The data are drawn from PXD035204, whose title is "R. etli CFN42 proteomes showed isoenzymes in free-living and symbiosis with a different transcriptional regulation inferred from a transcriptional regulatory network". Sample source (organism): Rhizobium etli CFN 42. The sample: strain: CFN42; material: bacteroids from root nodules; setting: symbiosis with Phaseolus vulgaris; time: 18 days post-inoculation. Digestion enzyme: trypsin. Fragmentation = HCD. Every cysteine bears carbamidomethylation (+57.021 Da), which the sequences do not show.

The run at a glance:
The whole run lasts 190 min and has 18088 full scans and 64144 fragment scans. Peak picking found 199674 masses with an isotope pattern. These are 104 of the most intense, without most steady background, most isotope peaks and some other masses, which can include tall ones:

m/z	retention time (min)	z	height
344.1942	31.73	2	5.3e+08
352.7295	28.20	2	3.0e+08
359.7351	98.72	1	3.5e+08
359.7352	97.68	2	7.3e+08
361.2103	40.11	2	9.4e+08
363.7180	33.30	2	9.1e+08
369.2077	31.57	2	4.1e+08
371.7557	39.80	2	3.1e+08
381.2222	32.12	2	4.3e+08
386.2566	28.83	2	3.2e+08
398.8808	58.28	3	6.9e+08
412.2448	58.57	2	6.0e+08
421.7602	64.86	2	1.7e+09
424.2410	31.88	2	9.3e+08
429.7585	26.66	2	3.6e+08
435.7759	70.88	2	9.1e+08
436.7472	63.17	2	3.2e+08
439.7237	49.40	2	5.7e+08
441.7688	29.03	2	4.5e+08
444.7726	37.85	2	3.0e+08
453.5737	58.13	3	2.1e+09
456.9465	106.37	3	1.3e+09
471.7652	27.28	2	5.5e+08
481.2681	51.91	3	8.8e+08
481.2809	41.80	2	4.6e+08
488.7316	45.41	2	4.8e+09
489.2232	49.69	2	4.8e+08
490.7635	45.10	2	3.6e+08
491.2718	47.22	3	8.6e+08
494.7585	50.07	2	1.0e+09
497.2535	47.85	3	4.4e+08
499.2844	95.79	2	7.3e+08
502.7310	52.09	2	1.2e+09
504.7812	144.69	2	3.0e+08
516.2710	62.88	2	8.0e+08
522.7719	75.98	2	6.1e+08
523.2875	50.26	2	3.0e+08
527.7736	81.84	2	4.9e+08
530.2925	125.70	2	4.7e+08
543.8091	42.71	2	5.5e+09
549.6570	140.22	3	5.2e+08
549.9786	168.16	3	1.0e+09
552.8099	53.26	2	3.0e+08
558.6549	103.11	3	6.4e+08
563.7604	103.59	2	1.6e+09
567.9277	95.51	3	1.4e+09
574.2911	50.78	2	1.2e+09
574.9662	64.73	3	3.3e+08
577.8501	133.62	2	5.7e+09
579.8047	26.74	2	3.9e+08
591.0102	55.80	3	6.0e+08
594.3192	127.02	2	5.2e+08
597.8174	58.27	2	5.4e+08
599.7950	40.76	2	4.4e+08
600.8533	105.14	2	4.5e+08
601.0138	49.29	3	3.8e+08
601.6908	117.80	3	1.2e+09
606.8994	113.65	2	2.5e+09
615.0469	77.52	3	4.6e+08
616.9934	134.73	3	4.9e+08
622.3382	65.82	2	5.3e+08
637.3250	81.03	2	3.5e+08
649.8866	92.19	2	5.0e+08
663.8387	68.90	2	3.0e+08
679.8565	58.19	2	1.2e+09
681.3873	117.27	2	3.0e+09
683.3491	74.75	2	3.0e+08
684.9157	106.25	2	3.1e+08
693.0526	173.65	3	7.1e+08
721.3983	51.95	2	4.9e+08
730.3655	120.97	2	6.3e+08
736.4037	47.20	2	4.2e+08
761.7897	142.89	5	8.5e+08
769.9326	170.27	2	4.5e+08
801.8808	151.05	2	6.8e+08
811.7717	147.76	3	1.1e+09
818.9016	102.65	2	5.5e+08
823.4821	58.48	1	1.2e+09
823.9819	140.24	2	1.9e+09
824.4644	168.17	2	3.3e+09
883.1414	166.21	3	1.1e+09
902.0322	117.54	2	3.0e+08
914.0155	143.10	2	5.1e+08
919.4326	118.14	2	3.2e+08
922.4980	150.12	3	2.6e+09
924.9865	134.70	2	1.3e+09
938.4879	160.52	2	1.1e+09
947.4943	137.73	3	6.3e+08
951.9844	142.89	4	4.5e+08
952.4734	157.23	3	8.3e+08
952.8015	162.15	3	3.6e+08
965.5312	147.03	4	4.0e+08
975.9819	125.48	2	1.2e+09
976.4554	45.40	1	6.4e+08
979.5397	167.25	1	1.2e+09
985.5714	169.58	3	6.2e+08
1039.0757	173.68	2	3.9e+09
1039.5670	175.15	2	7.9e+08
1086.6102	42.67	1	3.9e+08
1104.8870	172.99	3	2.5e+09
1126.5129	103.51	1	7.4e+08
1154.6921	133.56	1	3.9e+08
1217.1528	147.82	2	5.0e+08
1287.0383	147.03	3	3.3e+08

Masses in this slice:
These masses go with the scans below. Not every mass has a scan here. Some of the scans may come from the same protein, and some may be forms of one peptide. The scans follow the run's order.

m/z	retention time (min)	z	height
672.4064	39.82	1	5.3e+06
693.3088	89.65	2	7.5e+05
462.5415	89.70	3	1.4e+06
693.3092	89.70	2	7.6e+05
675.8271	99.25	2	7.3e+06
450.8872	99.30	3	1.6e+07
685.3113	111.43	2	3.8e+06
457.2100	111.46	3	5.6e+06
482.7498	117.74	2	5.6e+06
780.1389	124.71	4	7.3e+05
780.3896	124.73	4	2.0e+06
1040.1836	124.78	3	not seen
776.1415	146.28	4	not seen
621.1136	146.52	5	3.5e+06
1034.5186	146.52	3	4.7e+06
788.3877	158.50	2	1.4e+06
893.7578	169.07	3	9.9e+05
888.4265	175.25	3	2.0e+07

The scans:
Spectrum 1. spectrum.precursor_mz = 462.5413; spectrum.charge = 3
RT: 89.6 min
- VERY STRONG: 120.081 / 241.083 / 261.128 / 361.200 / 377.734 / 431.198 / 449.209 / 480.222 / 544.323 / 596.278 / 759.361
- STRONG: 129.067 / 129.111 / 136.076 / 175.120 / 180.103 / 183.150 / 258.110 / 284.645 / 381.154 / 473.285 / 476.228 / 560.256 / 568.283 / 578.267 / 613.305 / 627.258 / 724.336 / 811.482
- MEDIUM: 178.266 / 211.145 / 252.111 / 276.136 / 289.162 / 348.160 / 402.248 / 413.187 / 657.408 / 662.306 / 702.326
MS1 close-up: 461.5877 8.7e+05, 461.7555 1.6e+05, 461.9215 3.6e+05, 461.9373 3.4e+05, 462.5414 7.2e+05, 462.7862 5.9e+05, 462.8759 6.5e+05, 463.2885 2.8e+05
Best hit: NHEVM(ox)PWDWR
Conf.: 0.99
Source protein: Peptidyl-dipeptidase Dcp protein (dcp, Q2K3C4)
Labelled peaks: y1 (175.120); b2 (252.111); y2 (361.200); b3 (381.154); y3 (476.228); b4 (480.222); b5 (627.258); y4 (662.306); y5 (759.361)
Probably mixed in: LGPIAAIGGR, 2+, precursor 462.79. Ions: y3 (289.162); y4 (402.248); y5 (473.285); y6 (544.323); y7 (657.408); y9 (811.482)

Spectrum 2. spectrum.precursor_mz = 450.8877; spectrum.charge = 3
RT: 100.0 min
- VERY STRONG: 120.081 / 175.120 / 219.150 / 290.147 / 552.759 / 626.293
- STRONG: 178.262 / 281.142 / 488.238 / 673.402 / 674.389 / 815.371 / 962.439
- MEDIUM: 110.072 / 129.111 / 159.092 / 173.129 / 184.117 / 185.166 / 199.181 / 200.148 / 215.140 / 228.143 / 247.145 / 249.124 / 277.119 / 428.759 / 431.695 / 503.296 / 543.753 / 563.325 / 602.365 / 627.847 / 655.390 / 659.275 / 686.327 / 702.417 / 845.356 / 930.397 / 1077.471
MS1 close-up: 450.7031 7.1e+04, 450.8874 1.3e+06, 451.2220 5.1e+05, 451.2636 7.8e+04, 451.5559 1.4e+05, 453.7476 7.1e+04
Best hit: VFEIWDRDDR
Conf.: 0.99
Source protein: Peptidyl-dipeptidase Dcp protein (dcp, Q2K3C4)
Labelled peaks: F immonium (120.081); W immonium (159.092); y1 (175.120); a2 (219.150); b2 (247.145); int FE-CO (249.124); int FE (277.119); y4^2 (281.142); y2 (290.147); y6^2 (431.695); y7^2 (488.238); y8-H2O^2 (543.753); y8^2 (552.759); y9^2 (626.293); y5-NH3 (659.275); y6-NH3 (845.356)

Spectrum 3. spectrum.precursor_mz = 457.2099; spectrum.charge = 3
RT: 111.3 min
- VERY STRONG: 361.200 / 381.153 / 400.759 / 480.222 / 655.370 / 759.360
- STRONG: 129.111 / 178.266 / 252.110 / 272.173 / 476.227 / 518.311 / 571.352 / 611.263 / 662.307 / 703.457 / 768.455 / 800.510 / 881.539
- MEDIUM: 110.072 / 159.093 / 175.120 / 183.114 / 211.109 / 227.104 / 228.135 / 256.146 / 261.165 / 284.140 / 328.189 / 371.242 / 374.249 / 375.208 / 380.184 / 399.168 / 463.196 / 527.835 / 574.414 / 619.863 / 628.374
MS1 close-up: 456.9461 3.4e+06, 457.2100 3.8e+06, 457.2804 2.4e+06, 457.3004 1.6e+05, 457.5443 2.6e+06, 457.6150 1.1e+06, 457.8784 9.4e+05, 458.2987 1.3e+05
Against scan 1, the neutral mass is about 15.99 Da lighter. Recurring here: scan 1's b2, b3, b4, y1, y2, y3, y4 and y5. Moved by the same mass: that scan's b5 to 611.263.
Best hit: NHEVMPWDWR
Conf.: 0.99
Source protein: Peptidyl-dipeptidase Dcp protein (dcp, Q2K3C4)
Labelled peaks: H immonium (110.072); W immonium (159.093); y1 (175.120); b2 (252.110); int PW-CO (256.146); int PW (284.140); y2 (361.200); y5^2 (380.184); b3 (381.153); int PWD (399.168); b4-NH3 (463.196); y3 (476.227); b4 (480.222); b5 (611.263); y4 (662.307); y5 (759.360)

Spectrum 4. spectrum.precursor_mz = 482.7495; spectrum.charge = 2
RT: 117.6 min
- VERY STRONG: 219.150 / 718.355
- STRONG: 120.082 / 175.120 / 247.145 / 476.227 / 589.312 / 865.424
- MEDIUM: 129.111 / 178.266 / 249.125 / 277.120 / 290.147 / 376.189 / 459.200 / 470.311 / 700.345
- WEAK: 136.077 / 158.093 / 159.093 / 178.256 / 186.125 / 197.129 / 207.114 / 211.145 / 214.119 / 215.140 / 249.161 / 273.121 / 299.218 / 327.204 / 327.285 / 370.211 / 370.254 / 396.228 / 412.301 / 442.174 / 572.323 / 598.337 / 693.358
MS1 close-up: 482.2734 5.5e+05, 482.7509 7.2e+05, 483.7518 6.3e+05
Compared with scan 2, this peptide measures about 386.16 Da lighter. Shared peaks include scan 2's b2, y1 and y2.
Best hit: VFEIWDR
Conf.: 0.99
Source protein: Peptidyl-dipeptidase Dcp protein (dcp, Q2K3C4)
Labelled peaks: F immonium (120.082); y1-NH3 (158.093); W immonium (159.093); y1 (175.120); a2 (219.150); b2 (247.145); int FE-CO (249.125); y2-NH3 (273.121); int FE (277.120); y2 (290.147); b3 (376.189); y3-NH3 (459.200); y3 (476.227); y4 (589.312); y5-H2O (700.345); y5 (718.355); y6 (865.424)

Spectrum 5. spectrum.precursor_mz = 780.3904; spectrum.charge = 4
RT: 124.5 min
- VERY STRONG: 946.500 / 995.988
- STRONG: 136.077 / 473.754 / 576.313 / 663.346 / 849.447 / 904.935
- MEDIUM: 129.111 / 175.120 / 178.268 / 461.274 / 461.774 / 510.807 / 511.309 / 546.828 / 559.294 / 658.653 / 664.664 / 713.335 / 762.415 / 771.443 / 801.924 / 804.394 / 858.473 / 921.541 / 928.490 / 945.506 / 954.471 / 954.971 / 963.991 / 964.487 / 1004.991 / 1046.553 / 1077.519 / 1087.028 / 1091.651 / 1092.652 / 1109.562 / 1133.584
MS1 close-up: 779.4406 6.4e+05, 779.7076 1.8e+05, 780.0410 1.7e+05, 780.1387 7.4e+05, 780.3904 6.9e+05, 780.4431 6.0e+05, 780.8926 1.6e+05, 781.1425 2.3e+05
Best hit: TLFHEFGHALHGM(ox)LSNVTYPSVSGTGVSR via the M+1 peak
Conf.: 0.90
Source protein: Peptidyl-dipeptidase Dcp protein (dcp, Q2K3C4)
Labelled peaks: Y immonium (136.077); y1 (175.120); y10^2 (473.754); y6 (576.313); y7 (663.346); y8 (762.415); b14^2 (804.394); y9 (849.447); b16^2 (904.935); y10-H2O (928.490); y10 (946.500); b17^2 (954.471); b17^2 isotope (954.971); b18-H2O^2 (995.988); b18^2 (1004.991); b19-H2O^2 (1077.519); y11 (1109.562)

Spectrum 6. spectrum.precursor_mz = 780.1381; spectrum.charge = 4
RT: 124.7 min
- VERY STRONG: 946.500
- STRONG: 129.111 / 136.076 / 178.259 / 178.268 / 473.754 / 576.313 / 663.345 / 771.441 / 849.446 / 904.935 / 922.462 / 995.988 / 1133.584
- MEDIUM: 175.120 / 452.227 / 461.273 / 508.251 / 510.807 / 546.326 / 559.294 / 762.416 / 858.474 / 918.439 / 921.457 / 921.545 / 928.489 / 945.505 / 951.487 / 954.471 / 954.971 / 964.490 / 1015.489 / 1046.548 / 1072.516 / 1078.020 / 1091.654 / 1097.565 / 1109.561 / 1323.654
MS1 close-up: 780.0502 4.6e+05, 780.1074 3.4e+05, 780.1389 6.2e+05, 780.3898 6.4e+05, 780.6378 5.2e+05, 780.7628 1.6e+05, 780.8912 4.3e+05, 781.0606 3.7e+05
Best hit: TLFHEFGHALHGM(ox)LSNVTYPSVSGTGVSR
Conf.: 0.90
Source protein: Peptidyl-dipeptidase Dcp protein (dcp, Q2K3C4)
Labelled peaks: Y immonium (136.076); y1 (175.120); y10^2 (473.754); y6 (576.313); y7 (663.345); y8 (762.416); y9 (849.446); b16^2 (904.935); y10-H2O (928.489); y10 (946.500); b17^2 (954.471); b17^2 isotope (954.971); b18-H2O^2 (995.988); b19-NH3^2 (1078.020); y11 (1109.561)

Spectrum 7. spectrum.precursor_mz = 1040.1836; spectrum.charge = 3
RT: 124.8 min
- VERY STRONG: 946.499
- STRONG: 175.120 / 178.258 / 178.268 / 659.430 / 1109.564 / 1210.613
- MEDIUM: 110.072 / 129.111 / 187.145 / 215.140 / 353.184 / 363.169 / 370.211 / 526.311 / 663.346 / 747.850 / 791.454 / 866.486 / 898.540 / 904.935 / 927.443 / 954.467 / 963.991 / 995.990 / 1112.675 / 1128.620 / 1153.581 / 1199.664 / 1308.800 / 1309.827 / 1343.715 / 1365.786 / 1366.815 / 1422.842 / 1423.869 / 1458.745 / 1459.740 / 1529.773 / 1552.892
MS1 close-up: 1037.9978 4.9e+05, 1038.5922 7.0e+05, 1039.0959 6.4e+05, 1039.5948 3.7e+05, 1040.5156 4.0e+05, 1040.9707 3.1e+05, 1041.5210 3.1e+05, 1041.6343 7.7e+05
Best hit: TLFHEFGHALHGM(ox)LSNVTYPSVSGTGVSR via the M+1 peak
Conf.: 0.90
Source protein: Peptidyl-dipeptidase Dcp protein (dcp, Q2K3C4)
Labelled peaks: H immonium (110.072); y1 (175.120); a2 (187.145); b2 (215.140); y7 (663.346); b13^2 (747.850); b16^2 (904.935); y10 (946.499); b17^2 (954.467); b18-H2O^2 (995.990); y11 (1109.564); b10 (1153.581); y12 (1210.613)

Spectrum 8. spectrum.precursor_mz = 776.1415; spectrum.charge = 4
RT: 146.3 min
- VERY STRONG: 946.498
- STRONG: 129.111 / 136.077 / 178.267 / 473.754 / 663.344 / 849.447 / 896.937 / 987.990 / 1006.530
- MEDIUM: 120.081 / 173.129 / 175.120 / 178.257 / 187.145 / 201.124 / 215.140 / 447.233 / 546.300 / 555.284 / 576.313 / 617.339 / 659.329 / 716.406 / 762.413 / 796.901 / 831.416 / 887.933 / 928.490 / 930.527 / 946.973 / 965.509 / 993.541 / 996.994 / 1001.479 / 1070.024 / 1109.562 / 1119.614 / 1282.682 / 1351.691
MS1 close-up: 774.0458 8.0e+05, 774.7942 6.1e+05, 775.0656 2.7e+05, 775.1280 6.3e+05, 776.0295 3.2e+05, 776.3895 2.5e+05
Relative to scan 6, the neutral mass is about 15.99 Da lighter. The peaks in common include that scan's y1, y6, y7, y8, y9, y10, y10^2 and y11. Shifted by that mass, divided by the ion's charge: scan 6's b16^2 to 896.937.
Best hit: TLFHEFGHALHGMLSNVTYPSVSGTGVSR
Conf.: 0.90
Source protein: Peptidyl-dipeptidase Dcp protein (dcp, Q2K3C4)
Labelled peaks: F immonium (120.081); Y immonium (136.077); int LS-CO (173.129); y1 (175.120); a2 (187.145); int LS (201.124); b2 (215.140); y10^2 (473.754); y11^2 (555.284); y6 (576.313); y7 (663.344); y8 (762.413); y9 (849.447); b16-H2O^2 (887.933); b16^2 (896.937); y10-H2O (928.490); y10 (946.498); b18-H2O^2 (987.990); b18^2 (996.994); y11 (1109.562)

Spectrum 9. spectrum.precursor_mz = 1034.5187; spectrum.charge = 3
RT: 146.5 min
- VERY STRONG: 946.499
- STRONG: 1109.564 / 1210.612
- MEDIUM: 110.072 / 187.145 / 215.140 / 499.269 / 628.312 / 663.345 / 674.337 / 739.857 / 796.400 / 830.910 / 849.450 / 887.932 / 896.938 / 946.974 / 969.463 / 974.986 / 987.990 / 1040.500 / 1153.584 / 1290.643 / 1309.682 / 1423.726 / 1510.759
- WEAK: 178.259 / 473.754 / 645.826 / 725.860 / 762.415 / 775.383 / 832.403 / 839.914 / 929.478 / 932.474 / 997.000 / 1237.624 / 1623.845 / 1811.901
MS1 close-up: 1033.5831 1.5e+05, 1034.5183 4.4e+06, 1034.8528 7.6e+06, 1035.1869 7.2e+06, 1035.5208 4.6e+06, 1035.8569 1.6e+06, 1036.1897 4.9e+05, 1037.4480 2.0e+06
The same neutral mass as scan 8, in a different charge state and at about the same time. Shared peaks include that scan's b16^2, b18^2, y7, y8, y9, y10, y10^2 and y11.
Best hit: TLFHEFGHALHGMLSNVTYPSVSGTGVSR
Conf.: 0.99
Source protein: Peptidyl-dipeptidase Dcp protein (dcp, Q2K3C4)
Labelled peaks: H immonium (110.072); a2 (187.145); b2 (215.140); y10^2 (473.754); b4 (499.269); b5 (628.312); b11^2 (645.826); y7 (663.345); b12^2 (674.337); b13^2 (739.857); y8 (762.415); b6 (775.383); b14^2 (796.400); b15-H2O^2 (830.910); b7 (832.403); b15^2 (839.914); y9 (849.450); b16-H2O^2 (887.932); b16^2 (896.938); y10-NH3 (929.478); y10 (946.499); b8 (969.463); y19^2 (974.986); b18-H2O^2 (987.990); b18^2 (997.000); b9 (1040.500); y11 (1109.564); b10 (1153.584); y12 (1210.612); y24^2 (1237.624); b11 (1290.643); y13 (1309.682); y14 (1423.726); y15 (1510.759); y16 (1623.845); y18 (1811.901)

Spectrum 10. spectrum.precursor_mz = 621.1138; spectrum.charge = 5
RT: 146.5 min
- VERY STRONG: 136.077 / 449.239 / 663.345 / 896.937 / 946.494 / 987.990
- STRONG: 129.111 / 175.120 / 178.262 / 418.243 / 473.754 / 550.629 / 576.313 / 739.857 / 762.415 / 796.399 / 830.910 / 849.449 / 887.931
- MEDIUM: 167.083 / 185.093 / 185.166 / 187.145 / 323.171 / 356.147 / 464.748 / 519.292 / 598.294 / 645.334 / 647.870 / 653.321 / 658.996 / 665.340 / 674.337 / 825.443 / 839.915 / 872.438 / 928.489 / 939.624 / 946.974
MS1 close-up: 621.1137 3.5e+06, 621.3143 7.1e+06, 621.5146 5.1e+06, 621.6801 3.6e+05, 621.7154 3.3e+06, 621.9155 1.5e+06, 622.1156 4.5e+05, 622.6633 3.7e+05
The same neutral mass as scan 9, at another charge and at about the same time. The peaks in common include that scan's b14^2, b15^2, b16^2, y7, y8, y9, y10 and y10^2.
Best hit: TLFHEFGHALHGMLSNVTYPSVSGTGVSR
Conf.: 0.90
Source protein: Peptidyl-dipeptidase Dcp protein (dcp, Q2K3C4)
Labelled peaks: Y immonium (136.077); int PS-H2O (167.083); y1 (175.120); int PS (185.093); a2 (187.145); y7-H2O^2 (323.171); y4 (418.243); y10-H2O^2 (464.748); y10^2 (473.754); y5 (519.292); y6 (576.313); b16^3 (598.294); y7-H2O (645.334); y7 (663.345); b12^2 (674.337); b13^2 (739.857); y8 (762.415); b14^2 (796.399); b15-H2O^2 (830.910); b15^2 (839.915); y9 (849.449); b16-H2O^2 (887.931); b16^2 (896.937); y10-H2O (928.489); y10 (946.494); b18-H2O^2 (987.990)

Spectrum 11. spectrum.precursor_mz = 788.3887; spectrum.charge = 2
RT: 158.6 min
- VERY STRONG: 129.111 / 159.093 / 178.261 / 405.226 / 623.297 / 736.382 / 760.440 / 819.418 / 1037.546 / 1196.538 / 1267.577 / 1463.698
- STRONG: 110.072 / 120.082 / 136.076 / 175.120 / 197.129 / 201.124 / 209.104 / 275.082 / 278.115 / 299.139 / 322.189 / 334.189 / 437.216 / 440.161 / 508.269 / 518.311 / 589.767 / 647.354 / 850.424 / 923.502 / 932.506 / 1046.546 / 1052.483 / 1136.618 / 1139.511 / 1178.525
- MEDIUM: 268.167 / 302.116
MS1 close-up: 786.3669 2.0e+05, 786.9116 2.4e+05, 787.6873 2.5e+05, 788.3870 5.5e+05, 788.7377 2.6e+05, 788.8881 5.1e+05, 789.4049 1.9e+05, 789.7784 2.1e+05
Best hit: HGELPIIYNVCNF
Conf.: 0.99
Source protein: Peptidyl-dipeptidase Dcp protein (dcp, Q2K3C4)
Labelled peaks: H immonium (110.072); F immonium (120.082); Y immonium (136.076); b4 (437.216); y3 (440.161); b6 (647.354); b7 (760.440); b8 (923.502); b9 (1037.546); b10 (1136.618)

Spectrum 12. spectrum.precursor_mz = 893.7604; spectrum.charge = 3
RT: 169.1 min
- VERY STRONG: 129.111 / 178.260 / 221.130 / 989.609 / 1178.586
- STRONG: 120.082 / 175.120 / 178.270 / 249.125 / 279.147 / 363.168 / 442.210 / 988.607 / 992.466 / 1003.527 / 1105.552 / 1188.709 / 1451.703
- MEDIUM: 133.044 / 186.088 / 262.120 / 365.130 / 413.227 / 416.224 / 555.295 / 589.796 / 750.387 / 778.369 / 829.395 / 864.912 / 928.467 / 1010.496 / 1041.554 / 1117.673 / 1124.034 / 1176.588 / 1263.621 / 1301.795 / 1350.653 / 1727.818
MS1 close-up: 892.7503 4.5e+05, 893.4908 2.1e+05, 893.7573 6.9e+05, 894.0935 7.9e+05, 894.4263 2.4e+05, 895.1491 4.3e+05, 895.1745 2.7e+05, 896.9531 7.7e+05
Best hit: TFNAGFNTVEFTSSALVDM(ox)AFHTR
Conf.: 0.99
Source protein: Peptidyl-dipeptidase Dcp protein (dcp, Q2K3C4)
Labelled peaks: F immonium (120.082); y1 (175.120); a2 (221.130); b2 (249.125); b3 (363.168); y3 (413.227); y6 (778.369); y7-CH4SO (829.395); y8-CH4SO (928.467); y8 (992.466); y9-CH4SO (1041.554); y9 (1105.552); y10 (1176.588); y11 (1263.621); y12 (1350.653); y13 (1451.703); y15 (1727.818)

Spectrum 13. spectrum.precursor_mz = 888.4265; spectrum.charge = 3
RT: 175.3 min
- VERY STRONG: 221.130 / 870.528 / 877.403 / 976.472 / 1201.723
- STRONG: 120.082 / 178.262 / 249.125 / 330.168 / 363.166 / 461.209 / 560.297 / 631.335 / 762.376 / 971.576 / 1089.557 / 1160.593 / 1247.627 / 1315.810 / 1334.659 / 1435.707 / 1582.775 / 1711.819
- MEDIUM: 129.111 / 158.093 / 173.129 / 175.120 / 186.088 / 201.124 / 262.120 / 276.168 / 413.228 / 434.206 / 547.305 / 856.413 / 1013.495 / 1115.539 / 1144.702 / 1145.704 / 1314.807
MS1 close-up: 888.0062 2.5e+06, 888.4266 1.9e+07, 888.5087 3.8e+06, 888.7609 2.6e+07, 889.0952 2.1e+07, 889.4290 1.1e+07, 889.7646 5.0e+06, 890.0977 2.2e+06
Against scan 12, the neutral mass is about 16.00 Da lighter. Shared peaks include scan 12's b2, b3, y1 and y3. Shifted by that mass: that scan's y6 to 762.376, y8 to 976.472, y9 to 1089.557, y10 to 1160.593, y11 to 1247.627.
Best hit: TFNAGFNTVEFTSSALVDMAFHTR
Conf.: 0.99
Source protein: Peptidyl-dipeptidase Dcp protein (dcp, Q2K3C4)
Labelled peaks: F immonium (120.082); y1-NH3 (158.093); int TV-CO (173.129); y1 (175.120); int NA (186.088); int TV (201.124); a2 (221.130); b2 (249.125); int FN (262.120); y2 (276.168); int TVE (330.168); b3 (363.166); y3 (413.228); b4 (434.206); y4 (560.297); y5 (631.335); y6 (762.376); y15^2 (856.413); y7 (877.403); y8 (976.472); y18^2 (1013.495); y9 (1089.557); y20^2 (1115.539); y10 (1160.593); y11 (1247.627); y12 (1334.659); y13 (1435.707); y14 (1582.775); y15 (1711.819)

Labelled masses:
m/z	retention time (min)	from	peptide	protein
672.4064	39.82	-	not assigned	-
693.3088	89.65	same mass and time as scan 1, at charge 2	NHEVM(ox)PWDWR	dcp
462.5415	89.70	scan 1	NHEVM(ox)PWDWR	dcp
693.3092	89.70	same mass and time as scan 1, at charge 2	NHEVM(ox)PWDWR	dcp
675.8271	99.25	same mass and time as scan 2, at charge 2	VFEIWDRDDR	dcp
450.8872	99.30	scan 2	VFEIWDRDDR	dcp
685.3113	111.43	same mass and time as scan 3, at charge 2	NHEVMPWDWR	dcp
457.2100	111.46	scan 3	NHEVMPWDWR	dcp
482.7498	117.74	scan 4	VFEIWDR	dcp
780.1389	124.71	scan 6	TLFHEFGHALHGM(ox)LSNVTYPSVSGTGVSR	dcp
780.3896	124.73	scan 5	TLFHEFGHALHGM(ox)LSNVTYPSVSGTGVSR via the M+1 peak	dcp
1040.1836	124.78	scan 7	TLFHEFGHALHGM(ox)LSNVTYPSVSGTGVSR via the M+1 peak	dcp
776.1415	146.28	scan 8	TLFHEFGHALHGMLSNVTYPSVSGTGVSR	dcp
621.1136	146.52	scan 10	TLFHEFGHALHGMLSNVTYPSVSGTGVSR	dcp
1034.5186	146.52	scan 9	TLFHEFGHALHGMLSNVTYPSVSGTGVSR	dcp
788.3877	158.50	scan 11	HGELPIIYNVCNF	dcp
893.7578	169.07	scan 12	TFNAGFNTVEFTSSALVDM(ox)AFHTR	dcp
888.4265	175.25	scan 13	TFNAGFNTVEFTSSALVDMAFHTR	dcp

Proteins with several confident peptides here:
- Scans 1, 2, 3, 4, 5, 6, 7, 8, 9, 10, 11, 12 and 13: 6 peptides of Peptidyl-dipeptidase Dcp protein (dcp, Q2K3C4). These scans cover residues 332-341, 399-408, 445-457, 475-503 and 549-572 of its 695 residues.